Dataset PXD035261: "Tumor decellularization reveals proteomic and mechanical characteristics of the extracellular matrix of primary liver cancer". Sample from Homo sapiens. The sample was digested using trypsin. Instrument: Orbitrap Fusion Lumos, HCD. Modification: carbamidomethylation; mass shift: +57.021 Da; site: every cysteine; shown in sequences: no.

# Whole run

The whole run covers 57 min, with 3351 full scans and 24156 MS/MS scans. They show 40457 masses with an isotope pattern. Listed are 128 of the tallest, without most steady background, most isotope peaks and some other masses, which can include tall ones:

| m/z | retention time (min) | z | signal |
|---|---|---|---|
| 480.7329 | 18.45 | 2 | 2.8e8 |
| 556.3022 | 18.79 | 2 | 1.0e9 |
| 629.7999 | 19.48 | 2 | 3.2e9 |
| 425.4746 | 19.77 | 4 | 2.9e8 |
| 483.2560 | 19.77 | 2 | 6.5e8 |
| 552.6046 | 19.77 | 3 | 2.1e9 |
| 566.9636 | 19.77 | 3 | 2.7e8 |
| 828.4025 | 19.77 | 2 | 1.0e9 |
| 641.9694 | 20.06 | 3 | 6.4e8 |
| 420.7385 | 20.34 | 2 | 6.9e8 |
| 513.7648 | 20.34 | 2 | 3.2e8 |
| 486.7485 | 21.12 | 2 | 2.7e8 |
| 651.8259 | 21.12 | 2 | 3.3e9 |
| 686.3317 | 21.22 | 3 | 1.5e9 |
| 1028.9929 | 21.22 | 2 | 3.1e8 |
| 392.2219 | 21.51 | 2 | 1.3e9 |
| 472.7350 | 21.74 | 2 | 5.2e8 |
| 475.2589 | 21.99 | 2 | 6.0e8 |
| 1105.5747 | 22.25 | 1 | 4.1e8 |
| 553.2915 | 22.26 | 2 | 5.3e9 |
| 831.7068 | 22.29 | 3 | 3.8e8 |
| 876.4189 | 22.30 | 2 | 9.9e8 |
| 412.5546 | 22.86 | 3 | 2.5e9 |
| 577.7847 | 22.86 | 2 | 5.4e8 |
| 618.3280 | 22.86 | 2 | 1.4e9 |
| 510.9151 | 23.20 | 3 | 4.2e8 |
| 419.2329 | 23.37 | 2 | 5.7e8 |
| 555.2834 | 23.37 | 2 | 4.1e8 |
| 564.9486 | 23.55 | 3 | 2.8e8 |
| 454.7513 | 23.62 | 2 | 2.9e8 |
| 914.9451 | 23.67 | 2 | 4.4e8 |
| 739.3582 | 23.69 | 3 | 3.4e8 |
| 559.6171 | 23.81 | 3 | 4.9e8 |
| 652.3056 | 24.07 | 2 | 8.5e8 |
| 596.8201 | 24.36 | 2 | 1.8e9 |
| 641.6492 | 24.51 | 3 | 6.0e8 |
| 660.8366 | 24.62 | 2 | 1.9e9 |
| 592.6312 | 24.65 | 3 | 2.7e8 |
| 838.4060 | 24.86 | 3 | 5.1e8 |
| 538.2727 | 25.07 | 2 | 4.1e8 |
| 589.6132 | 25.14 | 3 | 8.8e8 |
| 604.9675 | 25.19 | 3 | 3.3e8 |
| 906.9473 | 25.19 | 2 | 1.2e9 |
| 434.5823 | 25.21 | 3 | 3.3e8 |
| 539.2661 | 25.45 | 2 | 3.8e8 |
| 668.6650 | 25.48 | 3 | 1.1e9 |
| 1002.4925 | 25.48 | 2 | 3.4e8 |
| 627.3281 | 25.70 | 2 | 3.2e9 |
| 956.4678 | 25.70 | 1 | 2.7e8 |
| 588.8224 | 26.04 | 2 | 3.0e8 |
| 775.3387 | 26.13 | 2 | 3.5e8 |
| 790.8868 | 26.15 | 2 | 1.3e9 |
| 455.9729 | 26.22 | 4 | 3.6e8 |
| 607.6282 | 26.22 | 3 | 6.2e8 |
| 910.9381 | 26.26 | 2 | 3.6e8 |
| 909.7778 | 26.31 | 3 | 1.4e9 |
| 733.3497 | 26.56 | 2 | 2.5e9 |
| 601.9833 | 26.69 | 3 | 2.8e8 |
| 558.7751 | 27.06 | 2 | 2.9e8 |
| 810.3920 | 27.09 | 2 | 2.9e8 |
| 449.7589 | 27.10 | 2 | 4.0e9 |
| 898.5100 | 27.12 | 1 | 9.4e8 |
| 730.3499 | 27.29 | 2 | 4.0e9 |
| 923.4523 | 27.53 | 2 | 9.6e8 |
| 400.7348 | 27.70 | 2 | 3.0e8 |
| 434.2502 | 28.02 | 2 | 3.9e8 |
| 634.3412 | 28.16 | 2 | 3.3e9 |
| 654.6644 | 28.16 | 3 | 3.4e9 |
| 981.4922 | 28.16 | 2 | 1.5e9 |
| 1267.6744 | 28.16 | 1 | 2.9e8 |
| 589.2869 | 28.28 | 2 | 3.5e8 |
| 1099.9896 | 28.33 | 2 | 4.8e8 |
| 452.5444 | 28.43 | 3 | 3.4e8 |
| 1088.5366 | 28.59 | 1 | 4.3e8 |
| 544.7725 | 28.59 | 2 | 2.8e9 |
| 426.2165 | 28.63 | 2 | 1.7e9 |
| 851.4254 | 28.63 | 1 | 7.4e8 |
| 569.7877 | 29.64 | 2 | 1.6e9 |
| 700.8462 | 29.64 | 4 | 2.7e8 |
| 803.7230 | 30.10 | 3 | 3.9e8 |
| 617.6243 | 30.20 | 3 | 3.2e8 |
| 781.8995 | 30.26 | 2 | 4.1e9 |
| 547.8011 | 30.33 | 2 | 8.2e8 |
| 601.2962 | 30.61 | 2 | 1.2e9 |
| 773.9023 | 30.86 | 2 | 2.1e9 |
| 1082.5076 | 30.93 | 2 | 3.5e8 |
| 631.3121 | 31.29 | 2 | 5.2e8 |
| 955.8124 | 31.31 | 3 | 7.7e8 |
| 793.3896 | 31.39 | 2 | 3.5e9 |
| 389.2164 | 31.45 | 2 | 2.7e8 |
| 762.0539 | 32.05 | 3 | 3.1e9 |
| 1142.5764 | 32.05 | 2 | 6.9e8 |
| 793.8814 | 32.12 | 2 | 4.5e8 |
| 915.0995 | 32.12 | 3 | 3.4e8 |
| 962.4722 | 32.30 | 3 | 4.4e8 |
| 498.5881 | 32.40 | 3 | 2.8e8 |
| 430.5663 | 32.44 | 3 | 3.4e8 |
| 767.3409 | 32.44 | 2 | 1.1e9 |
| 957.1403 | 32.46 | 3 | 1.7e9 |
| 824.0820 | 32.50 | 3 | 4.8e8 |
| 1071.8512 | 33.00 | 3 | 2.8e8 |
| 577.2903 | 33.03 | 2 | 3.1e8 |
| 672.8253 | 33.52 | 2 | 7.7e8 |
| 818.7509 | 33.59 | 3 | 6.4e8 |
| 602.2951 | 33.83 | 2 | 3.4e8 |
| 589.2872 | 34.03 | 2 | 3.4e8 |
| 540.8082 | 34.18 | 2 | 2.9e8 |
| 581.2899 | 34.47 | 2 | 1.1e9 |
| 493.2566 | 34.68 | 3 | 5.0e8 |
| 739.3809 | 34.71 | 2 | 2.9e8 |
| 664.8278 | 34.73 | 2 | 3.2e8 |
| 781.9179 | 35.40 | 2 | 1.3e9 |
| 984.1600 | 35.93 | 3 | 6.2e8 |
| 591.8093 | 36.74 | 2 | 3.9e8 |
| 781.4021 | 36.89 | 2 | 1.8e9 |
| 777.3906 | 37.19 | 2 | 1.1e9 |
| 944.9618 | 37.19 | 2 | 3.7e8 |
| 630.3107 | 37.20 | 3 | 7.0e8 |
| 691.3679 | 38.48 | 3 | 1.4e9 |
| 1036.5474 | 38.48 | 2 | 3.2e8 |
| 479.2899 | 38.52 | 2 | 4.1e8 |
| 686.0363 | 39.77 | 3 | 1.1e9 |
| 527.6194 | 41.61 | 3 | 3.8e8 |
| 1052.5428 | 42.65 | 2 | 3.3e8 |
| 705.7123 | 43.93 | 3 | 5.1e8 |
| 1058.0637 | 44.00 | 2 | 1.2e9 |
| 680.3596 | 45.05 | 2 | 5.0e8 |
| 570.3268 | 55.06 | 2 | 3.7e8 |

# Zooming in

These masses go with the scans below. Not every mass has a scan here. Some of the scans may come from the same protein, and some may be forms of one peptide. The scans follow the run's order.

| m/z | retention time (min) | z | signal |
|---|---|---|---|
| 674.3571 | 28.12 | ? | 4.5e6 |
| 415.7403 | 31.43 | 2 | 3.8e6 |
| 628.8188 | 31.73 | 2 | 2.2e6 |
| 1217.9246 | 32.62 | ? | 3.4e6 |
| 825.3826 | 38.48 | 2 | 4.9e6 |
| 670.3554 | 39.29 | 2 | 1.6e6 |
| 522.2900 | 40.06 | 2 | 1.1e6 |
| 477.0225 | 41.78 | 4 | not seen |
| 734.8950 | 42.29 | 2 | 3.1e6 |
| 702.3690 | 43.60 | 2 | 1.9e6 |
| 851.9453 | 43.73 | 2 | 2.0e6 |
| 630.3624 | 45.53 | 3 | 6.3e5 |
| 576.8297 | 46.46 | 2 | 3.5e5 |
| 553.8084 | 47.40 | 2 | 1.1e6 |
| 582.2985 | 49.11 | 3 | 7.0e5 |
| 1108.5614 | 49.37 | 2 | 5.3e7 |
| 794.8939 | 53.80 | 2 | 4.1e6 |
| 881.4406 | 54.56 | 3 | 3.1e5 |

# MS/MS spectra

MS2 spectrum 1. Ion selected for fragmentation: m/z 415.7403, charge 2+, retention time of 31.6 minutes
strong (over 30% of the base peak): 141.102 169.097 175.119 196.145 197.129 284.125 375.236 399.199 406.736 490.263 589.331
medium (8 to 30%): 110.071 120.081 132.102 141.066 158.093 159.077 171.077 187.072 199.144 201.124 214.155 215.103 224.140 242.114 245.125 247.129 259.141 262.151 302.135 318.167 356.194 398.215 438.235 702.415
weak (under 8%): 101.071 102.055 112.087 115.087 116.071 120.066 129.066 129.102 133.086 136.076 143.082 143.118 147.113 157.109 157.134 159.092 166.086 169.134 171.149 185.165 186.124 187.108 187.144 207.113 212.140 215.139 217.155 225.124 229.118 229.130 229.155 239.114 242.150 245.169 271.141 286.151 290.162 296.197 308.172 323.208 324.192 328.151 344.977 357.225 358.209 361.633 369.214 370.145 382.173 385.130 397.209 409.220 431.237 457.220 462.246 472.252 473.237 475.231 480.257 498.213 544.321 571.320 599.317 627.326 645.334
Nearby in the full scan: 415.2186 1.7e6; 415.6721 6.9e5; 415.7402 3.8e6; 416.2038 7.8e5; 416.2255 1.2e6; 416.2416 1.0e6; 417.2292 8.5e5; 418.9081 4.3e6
Interpretation: QLVDLSR
Posterior probability: 0.99
Alternative assignments: -
Protein: Basement membrane-specific heparan sulfate proteoglycan core protein (HSPG2, P98160)
Identified fragments: 101.071 a1 | 112.087 immonium R-NH3 | 157.109 y1-H2O | 158.093 y1-NH3 | 175.119 y1 | 214.155 a2 | 224.140 b2-H2O | 225.124 b2-NH3 | 242.150 b2 | 245.125 y2-NH3 | 262.151 y2 | 323.208 b3-H2O | 324.192 b3-NH3 | 357.225 y3-H2O | 358.209 y3-NH3 | 375.236 y3 | 406.736 parent-H2O^2 | 438.235 b4-H2O | 472.252 y4-H2O | 473.237 y4-NH3 | 490.263 y4 | 571.320 y5-H2O | 589.331 y5 | 702.415 y6

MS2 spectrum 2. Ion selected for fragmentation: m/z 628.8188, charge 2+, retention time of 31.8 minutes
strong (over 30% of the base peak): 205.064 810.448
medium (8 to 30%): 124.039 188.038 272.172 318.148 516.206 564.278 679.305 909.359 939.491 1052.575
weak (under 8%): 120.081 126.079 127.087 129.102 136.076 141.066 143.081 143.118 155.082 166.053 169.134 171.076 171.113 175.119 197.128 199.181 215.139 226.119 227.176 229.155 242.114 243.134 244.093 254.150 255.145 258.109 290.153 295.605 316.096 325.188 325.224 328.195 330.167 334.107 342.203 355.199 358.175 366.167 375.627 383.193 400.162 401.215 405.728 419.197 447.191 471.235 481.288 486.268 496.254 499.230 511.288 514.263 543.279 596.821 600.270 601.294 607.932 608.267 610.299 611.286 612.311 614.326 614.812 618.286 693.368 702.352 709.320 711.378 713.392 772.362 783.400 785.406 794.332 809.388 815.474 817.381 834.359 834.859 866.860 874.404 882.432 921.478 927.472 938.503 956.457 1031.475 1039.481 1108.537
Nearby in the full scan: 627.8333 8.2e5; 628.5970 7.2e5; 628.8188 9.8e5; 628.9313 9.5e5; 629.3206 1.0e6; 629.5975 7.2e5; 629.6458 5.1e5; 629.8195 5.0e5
Interpretation: GM(+15.99)LEPVQRPDV
Posterior probability: 0.99
Alternative assignments: -
Protein: Basement membrane-specific heparan sulfate proteoglycan core protein (HSPG2, P98160)
Identified fragments: 141.066 b2-CH4SO | 169.134 int. PV-CO | 197.128 int. PV | 205.064 b2 | 215.139 int. LE-CO | 243.134 int. LE | 254.150 b3-CH4SO | 290.153 a3 | 318.148 b3 | 325.188 int. PVQ | 330.167 y3 | 383.193 b4-CH4SO | 405.728 y7^2 | 419.197 a4 | 447.191 b4 | 481.288 int. PVQR | 486.268 y4 | 596.821 parent-CH4SO^2 | 614.326 y5 | 693.368 int. PVQRPD | 713.392 y6 | 810.448 y7 | 921.478 y8-H2O | 927.472 b8 | 939.491 y8 | 1052.575 y9

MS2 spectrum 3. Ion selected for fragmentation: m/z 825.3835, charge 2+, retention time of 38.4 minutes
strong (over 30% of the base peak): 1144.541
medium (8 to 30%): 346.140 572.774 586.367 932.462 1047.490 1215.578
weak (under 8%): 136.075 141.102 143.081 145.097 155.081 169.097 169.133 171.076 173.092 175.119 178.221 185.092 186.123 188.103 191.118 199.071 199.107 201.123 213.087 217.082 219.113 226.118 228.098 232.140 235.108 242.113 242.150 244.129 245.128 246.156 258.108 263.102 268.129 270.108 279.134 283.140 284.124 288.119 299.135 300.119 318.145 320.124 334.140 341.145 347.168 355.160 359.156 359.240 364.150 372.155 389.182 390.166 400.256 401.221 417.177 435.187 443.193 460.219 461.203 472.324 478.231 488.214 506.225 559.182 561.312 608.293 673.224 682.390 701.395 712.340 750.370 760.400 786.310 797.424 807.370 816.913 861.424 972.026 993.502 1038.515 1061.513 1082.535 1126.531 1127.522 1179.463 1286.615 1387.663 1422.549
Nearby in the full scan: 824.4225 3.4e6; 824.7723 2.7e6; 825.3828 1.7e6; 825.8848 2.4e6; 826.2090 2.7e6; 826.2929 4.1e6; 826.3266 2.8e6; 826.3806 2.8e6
Interpretation: FDTAAPDACDNILAR
Posterior probability: 0.99
Alternative assignments: -
Protein: Isoform 2 of Latent-transforming growth factor beta-binding protein 4 (LTBP4, Q8N2S1-2) (or a close relative)
Identified fragments: 141.102 int. AP-CO | 143.081 int. AA | 145.097 int. TA-CO | 155.081 int. TA-H2O | 169.097 int. AP | 173.092 int. TA | 175.119 y1 | 185.092 int. PD-CO | 199.071 int. DT-H2O | 213.087 int. PD | 217.082 int. DT | 226.118 int. TAA-H2O | 235.108 a2 | 244.129 int. TAA | 246.156 y2 | 263.102 b2 | 270.108 int. DTA-H2O | 284.124 int. APD | 288.119 int. DTA | 346.140 b3-H2O | 355.160 int. AAPD | 359.156 int. DTAA | 359.240 y3 | 364.150 b3 | 417.177 b4-H2O | 435.187 b4 | 472.324 y4 | 478.231 a5 | 488.214 b5-H2O | 506.225 b5 | 559.182 int. PDACD | 572.774 y10^2 | 586.367 y5 | 608.293 y11^2 | 673.224 int. PDACDN | 701.395 y6 | 861.424 y7 | 932.462 y8 | 1047.490 y9 | 1126.531 y10-H2O | 1127.522 y10-NH3 | 1144.541 y10 | 1215.578 y11 | 1286.615 y12 | 1387.663 y13

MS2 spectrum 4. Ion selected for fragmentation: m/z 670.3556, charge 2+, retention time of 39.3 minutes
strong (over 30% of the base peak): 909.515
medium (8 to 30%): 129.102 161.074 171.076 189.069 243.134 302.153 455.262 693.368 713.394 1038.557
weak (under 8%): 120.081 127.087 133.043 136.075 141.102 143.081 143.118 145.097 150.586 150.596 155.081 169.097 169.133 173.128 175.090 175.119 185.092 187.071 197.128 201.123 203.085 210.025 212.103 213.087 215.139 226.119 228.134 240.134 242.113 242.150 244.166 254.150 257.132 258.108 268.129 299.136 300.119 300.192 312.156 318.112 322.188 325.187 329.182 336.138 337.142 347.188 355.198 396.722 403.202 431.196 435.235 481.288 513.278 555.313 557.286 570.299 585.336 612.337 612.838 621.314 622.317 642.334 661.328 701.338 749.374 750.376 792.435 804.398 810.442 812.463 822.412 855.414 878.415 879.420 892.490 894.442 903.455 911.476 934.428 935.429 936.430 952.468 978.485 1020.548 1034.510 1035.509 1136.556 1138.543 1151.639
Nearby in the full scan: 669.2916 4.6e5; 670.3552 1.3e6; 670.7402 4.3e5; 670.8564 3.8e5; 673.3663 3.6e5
Interpretation: GMLEPVQRPDVV
Posterior probability: 0.99
Alternative assignments: -
Protein: Basement membrane-specific heparan sulfate proteoglycan core protein (HSPG2, P98160)
Identified fragments: 161.074 a2 | 169.133 int. PV-CO | 185.092 int. PD-CO | 189.069 b2 | 197.128 int. PV | 213.087 int. PD | 215.139 int. LE-CO | 228.134 int. VQ | 243.134 int. LE | 302.153 b3 | 312.156 int. PDV | 325.187 int. PVQ | 403.202 a4 | 431.196 b4 | 455.262 y8^2 | 481.288 int. PVQR | 585.336 y5 | 693.368 int. PVQRPD | 713.394 y6 | 812.463 y7 | 892.490 y8-NH3 | 894.442 b8-NH3 | 909.515 y8 | 911.476 b8 | 1020.548 y9-H2O | 1038.557 y9 | 1151.639 y10

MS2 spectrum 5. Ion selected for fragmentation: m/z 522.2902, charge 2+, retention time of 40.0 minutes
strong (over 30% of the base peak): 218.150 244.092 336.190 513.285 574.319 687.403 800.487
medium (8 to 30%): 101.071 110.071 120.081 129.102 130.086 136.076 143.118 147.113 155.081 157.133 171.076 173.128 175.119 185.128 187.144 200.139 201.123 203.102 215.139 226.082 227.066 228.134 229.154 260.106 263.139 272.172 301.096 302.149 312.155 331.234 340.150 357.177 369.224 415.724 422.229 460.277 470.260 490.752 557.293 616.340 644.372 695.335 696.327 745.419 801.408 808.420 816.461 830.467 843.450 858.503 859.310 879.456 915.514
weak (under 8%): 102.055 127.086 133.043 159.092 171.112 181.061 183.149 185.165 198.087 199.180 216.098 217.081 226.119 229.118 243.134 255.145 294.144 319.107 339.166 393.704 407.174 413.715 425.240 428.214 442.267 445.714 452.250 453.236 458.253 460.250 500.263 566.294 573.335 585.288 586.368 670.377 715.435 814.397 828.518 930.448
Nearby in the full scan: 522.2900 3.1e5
Interpretation: QDILNEIAK
Posterior probability: 0.99
Alternative assignments: -
Protein: Ras GTPase-activating-like protein IQGAP2 (IQGAP2, Q13576)
Identified fragments: 101.071 a1 | 102.055 immonium E | 129.102 y1-H2O | 130.086 y1-NH3 | 147.113 y1 | 157.133 int. IA-CO | 185.128 int. IA | 200.139 y2-H2O | 201.123 y2-NH3 | 215.139 int. EI-CO | 216.098 a2 | 218.150 y2 | 226.082 b2-H2O | 227.066 b2-NH3 | 228.134 int. LN | 229.118 int. DI | 243.134 int. EI | 244.092 b2 | 331.234 y3 | 339.166 b3-H2O | 340.150 b3-NH3 | 357.177 b3 | 428.214 int. NEIA | 442.267 y4-H2O | 452.250 b4-H2O | 453.236 b4-NH3 | 460.277 y4 | 470.260 b4 | 513.285 parent-H2O^2 | 557.293 y5-NH3 | 566.294 b5-H2O | 574.319 y5 | 670.377 y6-NH3 | 687.403 y6 | 695.335 b6-H2O | 800.487 y7 | 808.420 b7-H2O | 879.456 b8-H2O | 915.514 y8

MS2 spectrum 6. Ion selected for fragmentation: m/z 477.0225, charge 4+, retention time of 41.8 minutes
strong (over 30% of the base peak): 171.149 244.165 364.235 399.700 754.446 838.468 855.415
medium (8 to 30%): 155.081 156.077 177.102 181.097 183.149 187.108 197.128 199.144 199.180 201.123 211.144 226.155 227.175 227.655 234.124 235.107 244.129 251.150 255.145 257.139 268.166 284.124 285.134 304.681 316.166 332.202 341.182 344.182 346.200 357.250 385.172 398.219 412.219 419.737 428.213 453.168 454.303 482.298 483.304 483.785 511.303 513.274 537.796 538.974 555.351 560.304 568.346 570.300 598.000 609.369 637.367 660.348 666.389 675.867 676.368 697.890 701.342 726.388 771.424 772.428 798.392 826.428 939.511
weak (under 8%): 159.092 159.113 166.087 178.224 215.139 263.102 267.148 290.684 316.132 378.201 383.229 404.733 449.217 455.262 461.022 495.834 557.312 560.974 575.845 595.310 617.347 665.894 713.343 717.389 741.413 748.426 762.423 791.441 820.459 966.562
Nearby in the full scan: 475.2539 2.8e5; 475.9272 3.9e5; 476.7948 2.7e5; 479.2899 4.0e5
Interpretation: LLHFPM(+15.99)ALKPGETPLPK
Posterior probability: 0.90
Alternative assignments: LLHFP(+15.99)MALKPGETPLPK, probability 0.10
Too few site-determining ions to place the modification firmly.
Protein: Aldo-keto reductase family 1 member C4 (AKR1C4, P17516)
Identified fragments (top candidate): 199.180 a2 | 226.155 y2-H2O | 227.175 b2 | 227.655 y4^2 | 244.165 y2 | 284.124 int. PGE | 304.681 b5^2 | 316.132 int. PM(+15.99)A | 357.250 y3 | 364.235 b3 | 378.201 b6^2 | 385.172 int. PGET | 398.219 int. LHF | 412.219 int. KPGE | 419.737 y8^2 | 454.303 y4 | 461.022 parent-CH4SO^4 | 483.304 a4 | 483.785 y9^2 | 511.303 b4 | 555.351 y5 | 557.312 int. PM(+15.99)ALK | 560.304 y15^3 | 575.845 y11^2 | 595.310 int. PGETPL | 598.000 y16^3 | 665.894 y13-CH4SO^2 | 666.389 y13-CH4SO^2 13C | 675.867 b12^2 | 676.368 b12^2 13C | 697.890 y13^2 | 717.389 b13-H2O^2 | 726.388 b13^2 | 741.413 y7 | 762.423 y14-H2O^2 | 771.424 y14^2 | 820.459 y8-H2O | 826.428 b7 | 838.468 y8 | 939.511 b8 | 966.562 y9

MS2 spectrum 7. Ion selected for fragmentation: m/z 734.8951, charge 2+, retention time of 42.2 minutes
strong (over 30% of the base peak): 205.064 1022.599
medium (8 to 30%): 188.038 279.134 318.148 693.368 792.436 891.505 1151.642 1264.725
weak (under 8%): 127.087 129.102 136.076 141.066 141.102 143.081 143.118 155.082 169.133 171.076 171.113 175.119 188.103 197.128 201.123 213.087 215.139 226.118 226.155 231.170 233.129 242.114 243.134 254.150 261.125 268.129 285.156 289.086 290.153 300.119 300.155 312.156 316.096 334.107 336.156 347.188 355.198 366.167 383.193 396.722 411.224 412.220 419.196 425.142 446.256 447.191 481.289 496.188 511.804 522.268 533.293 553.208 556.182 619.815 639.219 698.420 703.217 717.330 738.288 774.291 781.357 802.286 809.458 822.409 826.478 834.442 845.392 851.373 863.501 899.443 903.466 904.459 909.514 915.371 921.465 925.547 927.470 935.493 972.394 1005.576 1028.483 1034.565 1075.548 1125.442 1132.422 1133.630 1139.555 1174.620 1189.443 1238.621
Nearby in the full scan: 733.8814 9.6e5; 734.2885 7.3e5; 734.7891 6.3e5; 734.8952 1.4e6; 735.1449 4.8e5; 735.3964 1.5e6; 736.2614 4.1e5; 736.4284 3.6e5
Against scan 2, the neutral mass is about 212.15 Da heavier. The peaks in common include that scan's b2, b3, b4 and b8. Moved by the same mass, divided by the ion's charge: scan 2's y4 to 698.420 (y6 here), y5 to 826.478 (y7 here), y6 to 925.547 (y8 here), y7 to 1022.599 (y9 here), y7^2 to 511.804 (y9^2 here).
Interpretation: GM(+15.99)LEPVQRPDVVL
Posterior probability: 0.99
Alternative assignments: -
Protein: Basement membrane-specific heparan sulfate proteoglycan core protein (HSPG2, P98160)
Identified fragments: 141.066 b2-CH4SO | 169.133 int. PV-CO | 197.128 int. PV | 205.064 b2 | 213.087 int. PD | 215.139 int. LE-CO | 231.170 y2 | 243.134 int. LE | 254.150 b3-CH4SO | 261.125 int. M(+15.99)L | 290.153 a3 | 312.156 int. PDV | 318.148 b3 | 383.193 b4-CH4SO | 411.224 int. PDVV | 419.196 a4 | 447.191 b4 | 481.289 int. PVQR | 511.804 y9^2 | 619.815 b11^2 | 693.368 int. PVQRPD | 698.420 y6 | 809.458 y7-NH3 | 826.478 y7 | 925.547 y8 | 927.470 b8 | 1005.576 y9-NH3 | 1022.599 y9 | 1075.548 b10-CH4SO | 1133.630 y10-H2O | 1139.555 b10 | 1151.642 y10 | 1174.620 b11-CH4SO | 1238.621 b11 | 1264.725 y11

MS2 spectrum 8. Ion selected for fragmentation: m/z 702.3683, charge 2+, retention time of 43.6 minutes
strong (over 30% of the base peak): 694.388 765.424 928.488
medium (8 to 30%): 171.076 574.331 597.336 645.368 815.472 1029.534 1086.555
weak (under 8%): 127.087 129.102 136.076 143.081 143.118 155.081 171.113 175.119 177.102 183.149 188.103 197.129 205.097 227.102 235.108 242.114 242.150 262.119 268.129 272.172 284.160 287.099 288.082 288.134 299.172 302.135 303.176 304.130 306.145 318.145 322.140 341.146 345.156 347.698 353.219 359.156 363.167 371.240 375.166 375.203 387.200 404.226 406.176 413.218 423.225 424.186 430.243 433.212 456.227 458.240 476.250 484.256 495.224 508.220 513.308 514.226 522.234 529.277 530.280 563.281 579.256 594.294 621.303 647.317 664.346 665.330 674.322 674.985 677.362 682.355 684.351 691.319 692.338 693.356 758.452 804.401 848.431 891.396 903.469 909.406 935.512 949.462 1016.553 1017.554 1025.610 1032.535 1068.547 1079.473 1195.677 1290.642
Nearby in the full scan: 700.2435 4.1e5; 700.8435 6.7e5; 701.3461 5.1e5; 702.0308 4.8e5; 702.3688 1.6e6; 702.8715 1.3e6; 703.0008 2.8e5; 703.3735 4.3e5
Interpretation: LGFGTYAPPEVPR
Posterior probability: 0.99
Alternative assignments: -
Protein: Aldo-keto reductase family 1 member C4 (AKR1C4, P17516) (or a close relative)
Identified fragments: 136.076 immonium Y | 143.118 a2 | 171.113 b2 | 175.119 y1 | 177.102 int. GF-CO | 197.129 int. VP | 205.097 int. GF | 227.102 int. PE | 235.108 int. YA | 262.119 int. GFG | 272.172 y2 | 288.134 int. FGT-H2O | 304.130 int. GTY-H2O | 306.145 int. FGT | 322.140 int. GTY | 347.698 y6^2 | 363.167 int. GFGT | 371.240 y3 | 375.203 b4 | 423.225 int. PPEV | 458.240 b5-H2O | 476.250 b5 | 597.336 y5 | 621.303 b6-H2O | 677.362 y6-NH3 | 692.338 b7-H2O | 694.388 y6 | 765.424 y7 | 928.488 y8 | 1029.534 y9 | 1068.547 y10-H2O | 1086.555 y10 | 1290.642 y12

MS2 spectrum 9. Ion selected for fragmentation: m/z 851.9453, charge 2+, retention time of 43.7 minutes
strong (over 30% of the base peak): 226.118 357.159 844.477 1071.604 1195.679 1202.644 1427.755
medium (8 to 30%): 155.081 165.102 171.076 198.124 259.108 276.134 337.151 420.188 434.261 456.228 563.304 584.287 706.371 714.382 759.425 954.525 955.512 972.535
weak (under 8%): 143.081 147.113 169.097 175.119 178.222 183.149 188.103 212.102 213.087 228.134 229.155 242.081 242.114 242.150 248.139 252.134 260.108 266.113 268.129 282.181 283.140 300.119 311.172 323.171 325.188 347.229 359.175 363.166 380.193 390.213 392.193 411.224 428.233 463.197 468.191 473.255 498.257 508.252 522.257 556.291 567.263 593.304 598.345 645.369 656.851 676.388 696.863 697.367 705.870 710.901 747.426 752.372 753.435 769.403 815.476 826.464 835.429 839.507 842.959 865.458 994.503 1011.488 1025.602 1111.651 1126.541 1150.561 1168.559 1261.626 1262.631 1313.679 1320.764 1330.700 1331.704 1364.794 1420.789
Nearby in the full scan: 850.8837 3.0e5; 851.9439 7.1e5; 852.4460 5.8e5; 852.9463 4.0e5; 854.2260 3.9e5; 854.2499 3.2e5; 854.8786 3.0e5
Interpretation: FQPQMVQPALESSLK
Posterior probability: 0.99
Alternative assignments: -
Protein: Aldo-keto reductase family 1 member C4 (AKR1C4, P17516)
Identified fragments: 147.113 y1 | 169.097 int. PA | 198.124 int. QP-CO | 226.118 int. QP | 228.134 int. VQ | 248.139 a2 | 259.108 b2-NH3 | 260.108 int. QM | 276.134 b2 | 282.181 int. PAL | 325.188 int. VQP | 347.229 y3 | 357.159 int. PQM | 359.175 int. QMV | 411.224 int. PALE | 434.261 y4 | 456.228 int. PQMV | 498.257 int. PALES | 563.304 y5 | 584.287 int. PQMVQ | 656.851 y12-H2O^2 | 676.388 y6 | 705.870 y13-NH3^2 | 706.371 y13-NH3^2 13C | 714.382 y13^2 | 747.426 y7 | 769.403 y14-H2O^2 | 826.464 y8-H2O | 844.477 y8 | 954.525 y9-H2O | 955.512 y9-NH3 | 972.535 y9 | 1071.604 y10 | 1202.644 y11 | 1313.679 y12-NH3 | 1330.700 y12 | 1331.704 y12 13C | 1427.755 y13

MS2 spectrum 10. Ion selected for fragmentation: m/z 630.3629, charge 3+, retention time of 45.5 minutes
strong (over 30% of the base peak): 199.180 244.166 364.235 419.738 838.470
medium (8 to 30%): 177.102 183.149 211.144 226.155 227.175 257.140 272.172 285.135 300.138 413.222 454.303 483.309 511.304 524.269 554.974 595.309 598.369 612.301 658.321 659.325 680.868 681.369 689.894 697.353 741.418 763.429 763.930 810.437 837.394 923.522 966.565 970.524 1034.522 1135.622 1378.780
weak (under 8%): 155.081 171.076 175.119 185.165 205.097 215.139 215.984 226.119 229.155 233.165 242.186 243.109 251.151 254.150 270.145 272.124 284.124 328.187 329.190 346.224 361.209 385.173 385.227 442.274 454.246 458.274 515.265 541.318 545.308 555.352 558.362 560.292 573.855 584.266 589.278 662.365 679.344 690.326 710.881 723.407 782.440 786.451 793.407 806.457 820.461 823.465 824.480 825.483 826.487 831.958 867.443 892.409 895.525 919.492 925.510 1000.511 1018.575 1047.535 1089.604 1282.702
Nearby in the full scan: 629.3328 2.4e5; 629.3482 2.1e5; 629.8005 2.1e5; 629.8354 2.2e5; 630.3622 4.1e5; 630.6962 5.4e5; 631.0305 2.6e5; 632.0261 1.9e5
Relative to scan 6, the neutral mass is about 15.99 Da lighter. The peaks in common include scan 6's b4, y2, y4, y5, y7, y8, y8^2 and y9. Shifted by that mass, divided by the ion's charge: that scan's b7 to 810.437, b8 to 923.522, y13^2 to 689.894, y14^2 to 763.429, y15^3 to 554.974.
Interpretation: LLHFPMALKPGETPLPK
Posterior probability: 0.99
Alternative assignments: -
Protein: Aldo-keto reductase family 1 member C4 (AKR1C4, P17516)
Identified fragments: 155.081 int. PG | 183.149 int. PL-CO | 199.180 a2 | 211.144 int. PL | 226.155 y2-H2O | 227.175 b2 | 242.186 int. LK | 244.166 y2 | 251.151 int. LH | 257.140 int. HF-CO | 284.124 int. PGE | 285.135 int. HF | 300.138 int. PMA | 346.224 b3-H2O | 364.235 b3 | 385.173 int. PGET | 413.222 int. PMAL | 419.738 y8^2 | 454.303 y4 | 483.309 a4 | 511.304 b4 | 541.318 int. PMALK | 554.974 y15^3 | 555.352 y5 | 595.309 int. PGETPL | 689.894 y13^2 | 723.407 y7-H2O | 741.418 y7 | 763.429 y14^2 | 763.930 y14^2 13C | 782.440 a7 | 810.437 b7 | 820.461 y8-H2O | 823.465 b15^2 | 831.958 y15^2 | 838.470 y8 | 895.525 a8 | 923.522 b8 | 966.565 y9 | 1378.780 y13

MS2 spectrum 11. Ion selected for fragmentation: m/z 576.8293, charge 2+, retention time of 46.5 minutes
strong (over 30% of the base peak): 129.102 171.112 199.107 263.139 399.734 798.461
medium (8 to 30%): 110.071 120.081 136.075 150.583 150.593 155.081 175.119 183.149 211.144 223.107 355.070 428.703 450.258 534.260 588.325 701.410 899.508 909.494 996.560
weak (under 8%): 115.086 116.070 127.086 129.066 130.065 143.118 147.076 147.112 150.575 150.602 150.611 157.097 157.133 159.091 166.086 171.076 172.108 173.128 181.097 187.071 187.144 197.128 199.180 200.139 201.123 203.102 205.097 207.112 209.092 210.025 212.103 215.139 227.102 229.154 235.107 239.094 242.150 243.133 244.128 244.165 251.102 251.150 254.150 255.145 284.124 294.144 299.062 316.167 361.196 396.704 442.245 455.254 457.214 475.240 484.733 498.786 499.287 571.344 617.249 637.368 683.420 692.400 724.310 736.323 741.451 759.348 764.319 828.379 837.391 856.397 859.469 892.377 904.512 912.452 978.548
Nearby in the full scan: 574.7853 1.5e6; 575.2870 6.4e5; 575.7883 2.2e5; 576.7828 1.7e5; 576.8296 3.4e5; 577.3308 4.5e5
Interpretation: GVPTPIINWR
Posterior probability: 0.99
Alternative assignments: -
Protein: Basement membrane-specific heparan sulfate proteoglycan core protein (HSPG2, P98160)
Identified fragments: 129.102 a2 | 157.097 b2 | 159.091 immonium W | 175.119 y1 | 254.150 b3 | 361.196 y2 | 399.734 y6^2 | 450.258 y7^2 | 475.240 y3 | 498.786 y8^2 | 588.325 y4 | 701.410 y5 | 798.461 y6 | 899.508 y7 | 978.548 b9 | 996.560 y8

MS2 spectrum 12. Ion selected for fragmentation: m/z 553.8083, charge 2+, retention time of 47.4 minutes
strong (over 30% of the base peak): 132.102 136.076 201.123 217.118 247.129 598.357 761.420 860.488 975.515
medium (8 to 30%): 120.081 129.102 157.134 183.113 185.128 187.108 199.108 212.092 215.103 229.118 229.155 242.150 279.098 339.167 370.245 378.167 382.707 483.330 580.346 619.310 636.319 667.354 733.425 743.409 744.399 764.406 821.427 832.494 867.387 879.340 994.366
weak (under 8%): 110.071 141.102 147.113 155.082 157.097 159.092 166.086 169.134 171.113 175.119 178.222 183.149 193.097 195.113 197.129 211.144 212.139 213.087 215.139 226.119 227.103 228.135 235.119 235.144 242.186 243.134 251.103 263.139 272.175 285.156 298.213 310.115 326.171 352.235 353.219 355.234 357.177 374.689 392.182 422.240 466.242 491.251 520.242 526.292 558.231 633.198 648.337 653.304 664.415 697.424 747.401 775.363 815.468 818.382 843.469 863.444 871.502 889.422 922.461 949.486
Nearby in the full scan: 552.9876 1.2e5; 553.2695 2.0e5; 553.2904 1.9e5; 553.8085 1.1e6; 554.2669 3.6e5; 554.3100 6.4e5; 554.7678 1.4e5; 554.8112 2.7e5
Interpretation: KLQLDYVDL
Posterior probability: 0.99
Alternative assignments: -
Protein: Aldo-keto reductase family 1 member C4 (AKR1C4, P17516)
Identified fragments: 132.102 y1 | 136.076 immonium Y | 187.108 int. VD-CO | 215.103 int. VD | 229.118 y2-H2O | 235.144 int. YV-CO | 242.150 int. LQ | 242.186 b2 | 247.129 y2 | 251.103 int. DY-CO | 263.139 int. YV | 279.098 int. DY | 352.235 b3-H2O | 353.219 b3-NH3 | 355.234 int. LQL | 357.177 int. QLD | 370.245 b3 | 378.167 int. DYV | 392.182 int. LDY | 483.330 b4 | 491.251 y4-H2O | 520.242 int. QLDY | 580.346 b5-H2O | 598.357 b5 | 733.425 a6 | 743.409 b6-H2O | 744.399 b6-NH3 | 761.420 b6 | 832.494 a7 | 843.469 b7-NH3 | 860.488 b7 | 975.515 b8

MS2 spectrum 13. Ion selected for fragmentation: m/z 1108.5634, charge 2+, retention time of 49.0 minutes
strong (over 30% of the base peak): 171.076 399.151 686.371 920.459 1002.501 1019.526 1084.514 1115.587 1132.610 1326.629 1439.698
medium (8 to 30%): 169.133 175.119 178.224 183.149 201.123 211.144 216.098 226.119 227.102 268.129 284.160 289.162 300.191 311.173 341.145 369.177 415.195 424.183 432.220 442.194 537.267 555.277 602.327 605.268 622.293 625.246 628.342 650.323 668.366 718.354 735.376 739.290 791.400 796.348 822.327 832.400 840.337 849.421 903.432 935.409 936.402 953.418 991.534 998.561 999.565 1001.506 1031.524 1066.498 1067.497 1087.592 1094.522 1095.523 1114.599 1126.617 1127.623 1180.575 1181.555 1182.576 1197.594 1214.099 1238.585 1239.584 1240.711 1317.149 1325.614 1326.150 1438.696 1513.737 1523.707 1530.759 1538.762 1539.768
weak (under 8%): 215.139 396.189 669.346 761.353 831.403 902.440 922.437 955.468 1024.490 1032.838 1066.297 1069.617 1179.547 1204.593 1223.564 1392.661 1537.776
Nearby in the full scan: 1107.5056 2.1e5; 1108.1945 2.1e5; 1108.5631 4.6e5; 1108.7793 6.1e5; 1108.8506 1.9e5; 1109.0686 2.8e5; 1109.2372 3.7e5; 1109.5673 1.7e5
Interpretation: QAAVDHINAVIPEGDPENTLL
Posterior probability: 0.90
Alternative assignments: -
Protein: Ras GTPase-activating-like protein IQGAP2 (IQGAP2, Q13576)
Identified fragments: 341.145 int. PEN | 399.151 int. PEGD | 442.194 int. PENT | 555.277 int. PENTL | 605.268 b6-NH3 | 622.293 b6 | 625.246 int. PEGDPE | 668.366 y6-H2O | 669.346 y6-NH3 | 686.371 y6 | 718.354 b7-NH3 | 735.376 b7 | 831.403 b8-H2O | 832.400 b8-NH3 | 849.421 b8 | 902.440 b9-H2O | 903.432 b9-NH3 | 920.459 b9 | 991.534 a10 | 1001.506 b10-H2O | 1002.501 b10-NH3 | 1019.526 b10 | 1066.498 y10-H2O | 1067.497 y10-NH3 | 1084.514 y10 | 1114.599 b11-H2O | 1115.587 b11-NH3 | 1132.610 b11 | 1180.575 y11-NH3 | 1197.594 y11 | 1513.737 b15-NH3 | 1530.759 b15

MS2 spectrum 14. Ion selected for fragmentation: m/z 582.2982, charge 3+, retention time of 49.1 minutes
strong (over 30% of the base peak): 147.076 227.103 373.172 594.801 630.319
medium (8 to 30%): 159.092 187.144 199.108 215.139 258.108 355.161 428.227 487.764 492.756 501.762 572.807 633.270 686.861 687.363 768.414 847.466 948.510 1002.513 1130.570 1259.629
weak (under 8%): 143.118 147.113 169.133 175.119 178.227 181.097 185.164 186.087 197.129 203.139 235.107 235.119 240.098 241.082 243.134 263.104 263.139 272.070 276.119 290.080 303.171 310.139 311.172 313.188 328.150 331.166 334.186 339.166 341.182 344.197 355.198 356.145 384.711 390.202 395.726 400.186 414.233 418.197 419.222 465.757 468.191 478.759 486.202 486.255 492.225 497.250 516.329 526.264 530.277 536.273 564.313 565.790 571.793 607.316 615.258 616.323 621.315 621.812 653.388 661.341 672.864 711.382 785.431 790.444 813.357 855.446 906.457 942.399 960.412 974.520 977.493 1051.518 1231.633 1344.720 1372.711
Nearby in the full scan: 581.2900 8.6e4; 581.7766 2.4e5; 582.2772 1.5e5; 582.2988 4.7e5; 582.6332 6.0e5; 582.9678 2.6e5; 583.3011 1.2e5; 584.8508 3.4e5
Interpretation: RFLVHDSFWALPEQ
Posterior probability: 0.99
Alternative assignments: -
Protein: Basement membrane-specific heparan sulfate proteoglycan core protein (HSPG2, P98160)
Identified fragments: 147.076 y1 | 159.092 immonium W | 199.108 int. PE-CO | 227.103 int. PE | 235.107 int. SF | 258.108 y2-H2O | 276.119 y2 | 355.161 y3-H2O | 356.145 y3-NH3 | 373.172 y3 | 384.711 b6^2 | 419.222 b7-H2O^2 | 428.227 b7^2 | 486.255 y4 | 492.225 int. SFWA | 492.756 b8-H2O^2 | 501.762 b8^2 | 516.329 b4 | 594.801 b9^2 | 621.315 b10-H2O^2 | 621.812 b10-NH3^2 | 630.319 b10^2 | 653.388 b5 | 686.861 b11^2 | 687.363 b11^2 13C | 768.414 b6 | 855.446 b7 | 974.520 a8 | 1002.513 b8 | 1231.633 a10 | 1259.629 b10 | 1344.720 a11 | 1372.711 b11

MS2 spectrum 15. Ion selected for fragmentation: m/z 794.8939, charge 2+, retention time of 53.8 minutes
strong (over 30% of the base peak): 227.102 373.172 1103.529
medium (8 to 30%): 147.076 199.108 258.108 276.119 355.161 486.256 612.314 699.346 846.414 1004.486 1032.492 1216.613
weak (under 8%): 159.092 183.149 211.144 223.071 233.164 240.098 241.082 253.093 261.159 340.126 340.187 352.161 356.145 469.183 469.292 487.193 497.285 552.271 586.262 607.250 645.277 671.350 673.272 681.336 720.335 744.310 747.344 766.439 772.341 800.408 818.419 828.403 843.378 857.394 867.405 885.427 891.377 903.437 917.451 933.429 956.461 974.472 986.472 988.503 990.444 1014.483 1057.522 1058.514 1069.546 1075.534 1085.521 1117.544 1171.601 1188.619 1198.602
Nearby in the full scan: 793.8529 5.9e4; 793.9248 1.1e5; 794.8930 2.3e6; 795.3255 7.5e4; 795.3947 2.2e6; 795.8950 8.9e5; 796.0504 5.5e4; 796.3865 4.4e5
Compared with scan 14, the neutral mass is about 156.10 Da lighter. The peaks in common include scan 14's y1, y2, y3 and y4. Moved by the same mass: that scan's b5 to 497.285 (b4 here), b6 to 612.314 (b5 here), b7 to 699.346 (b6 here), b8 to 846.414 (b7 here), b10 to 1103.529 (b9 here).
Interpretation: FLVHDSFWALPEQ
Posterior probability: 0.99
Alternative assignments: -
Protein: Basement membrane-specific heparan sulfate proteoglycan core protein (HSPG2, P98160)
Identified fragments: 147.076 y1 | 159.092 immonium W | 183.149 int. LP-CO | 199.108 int. PE-CO | 211.144 int. LP | 227.102 int. PE | 233.164 a2 | 253.093 int. HD | 258.108 y2-H2O | 261.159 b2 | 276.119 y2 | 340.126 int. HDS | 340.187 int. LPE | 352.161 int. VHD | 355.161 y3-H2O | 356.145 y3-NH3 | 373.172 y3 | 469.292 a4 | 486.256 y4 | 487.193 int. HDSF | 497.285 b4 | 552.271 b9^2 | 612.314 b5 | 671.350 a6 | 681.336 b6-H2O | 699.346 b6 | 818.419 a7 | 828.403 b7-H2O | 846.414 b7 | 1014.483 b8-H2O | 1032.492 b8 | 1075.534 a9 | 1085.521 b9-H2O | 1103.529 b9 | 1188.619 a10 | 1198.602 b10-H2O | 1216.613 b10

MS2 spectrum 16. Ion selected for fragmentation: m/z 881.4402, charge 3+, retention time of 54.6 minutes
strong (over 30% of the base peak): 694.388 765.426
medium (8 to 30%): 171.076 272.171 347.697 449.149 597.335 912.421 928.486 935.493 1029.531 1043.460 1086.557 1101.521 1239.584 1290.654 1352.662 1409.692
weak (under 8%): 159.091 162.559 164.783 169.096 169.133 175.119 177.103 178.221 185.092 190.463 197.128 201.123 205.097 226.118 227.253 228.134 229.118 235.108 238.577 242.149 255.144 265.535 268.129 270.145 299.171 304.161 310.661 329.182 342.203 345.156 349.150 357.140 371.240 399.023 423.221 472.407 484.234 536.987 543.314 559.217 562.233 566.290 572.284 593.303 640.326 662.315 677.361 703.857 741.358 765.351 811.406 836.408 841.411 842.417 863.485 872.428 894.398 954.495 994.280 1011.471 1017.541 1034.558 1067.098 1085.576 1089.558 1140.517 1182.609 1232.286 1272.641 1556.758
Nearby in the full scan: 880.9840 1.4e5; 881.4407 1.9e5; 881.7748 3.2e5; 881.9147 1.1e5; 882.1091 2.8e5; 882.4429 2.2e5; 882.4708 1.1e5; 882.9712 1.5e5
Against scan 8, the neutral mass is about 1238.58 Da heavier. Recurring here: scan 8's y5, y6, y6^2, y7, y8, y9, y10 and y12. Shifted by that mass: that scan's b2 to 1409.692 (b13 here).
Interpretation: VELNDGHFMPVLGFGTYAPPEVPR
Posterior probability: 0.99
Alternative assignments: -
Protein: Aldo-keto reductase family 1 member C4 (AKR1C4, P17516)
Identified fragments: 169.096 int. AP | 169.133 int. PV-CO | 175.119 y1 | 177.103 int. GF-CO | 197.128 int. PV | 201.123 a2 | 205.097 int. GF | 228.134 int. LN | 229.118 b2 | 235.108 int. YA | 255.144 y2-NH3 | 272.171 y2 | 299.171 y5^2 | 342.203 b3 | 347.697 y6^2 | 371.240 y3 | 423.221 int. PPEV | 597.335 y5 | 677.361 y6-NH3 | 694.388 y6 | 765.351 b7 | 765.426 y7 | 912.421 b8 | 928.486 y8 | 1029.531 y9 | 1043.460 b9 | 1086.557 y10 | 1140.517 b10 | 1239.584 b11 | 1272.641 y12-H2O | 1290.654 y12 | 1352.662 b12 | 1409.692 b13 | 1556.758 b14

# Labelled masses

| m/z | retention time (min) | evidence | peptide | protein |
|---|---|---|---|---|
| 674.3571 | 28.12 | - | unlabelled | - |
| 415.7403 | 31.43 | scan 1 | QLVDLSR | HSPG2 |
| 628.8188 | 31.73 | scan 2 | GM(+15.99)LEPVQRPDV | HSPG2 |
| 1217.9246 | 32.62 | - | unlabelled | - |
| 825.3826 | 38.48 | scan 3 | FDTAAPDACDNILAR | LTBP4 (or a close relative) |
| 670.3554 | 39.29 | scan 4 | GMLEPVQRPDVV | HSPG2 |
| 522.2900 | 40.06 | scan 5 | QDILNEIAK | IQGAP2 |
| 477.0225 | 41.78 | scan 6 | LLHFPM(+15.99)ALKPGETPLPK (site uncertain) | AKR1C4 |
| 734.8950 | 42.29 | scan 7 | GM(+15.99)LEPVQRPDVVL | HSPG2 |
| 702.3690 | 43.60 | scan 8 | LGFGTYAPPEVPR | AKR1C4 (or a close relative) |
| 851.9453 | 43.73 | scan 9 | FQPQMVQPALESSLK | AKR1C4 |
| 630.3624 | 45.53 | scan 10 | LLHFPMALKPGETPLPK | AKR1C4 |
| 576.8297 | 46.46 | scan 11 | GVPTPIINWR | HSPG2 |
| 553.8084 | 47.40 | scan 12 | KLQLDYVDL | AKR1C4 |
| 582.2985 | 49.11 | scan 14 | RFLVHDSFWALPEQ | HSPG2 |
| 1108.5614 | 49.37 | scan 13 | QAAVDHINAVIPEGDPENTLL | IQGAP2 |
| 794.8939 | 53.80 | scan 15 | FLVHDSFWALPEQ | HSPG2 |
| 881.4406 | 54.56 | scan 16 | VELNDGHFMPVLGFGTYAPPEVPR | AKR1C4 |

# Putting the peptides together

- Scans 1, 2, 4, 7, 11, 14 and 15: 7 peptides of Basement membrane-specific heparan sulfate proteoglycan core protein (HSPG2, P98160). These scans cover residues 432-441, 581-601 and 625-637 of its 4391 residues.
- Scans 5 and 13: 2 peptides of Ras GTPase-activating-like protein IQGAP2 (IQGAP2, Q13576). These scans cover residues 304-324 and 1394-1402 of its 1575 residues.
- Scans 6, 8, 9, 10, 12 and 16: 5 peptides of Aldo-keto reductase family 1 member C4 (AKR1C4, P17516). These scans cover residues 8-31, 90-113 and 115-131 of its 323 residues. 1 of the peptides could also come from a close relative.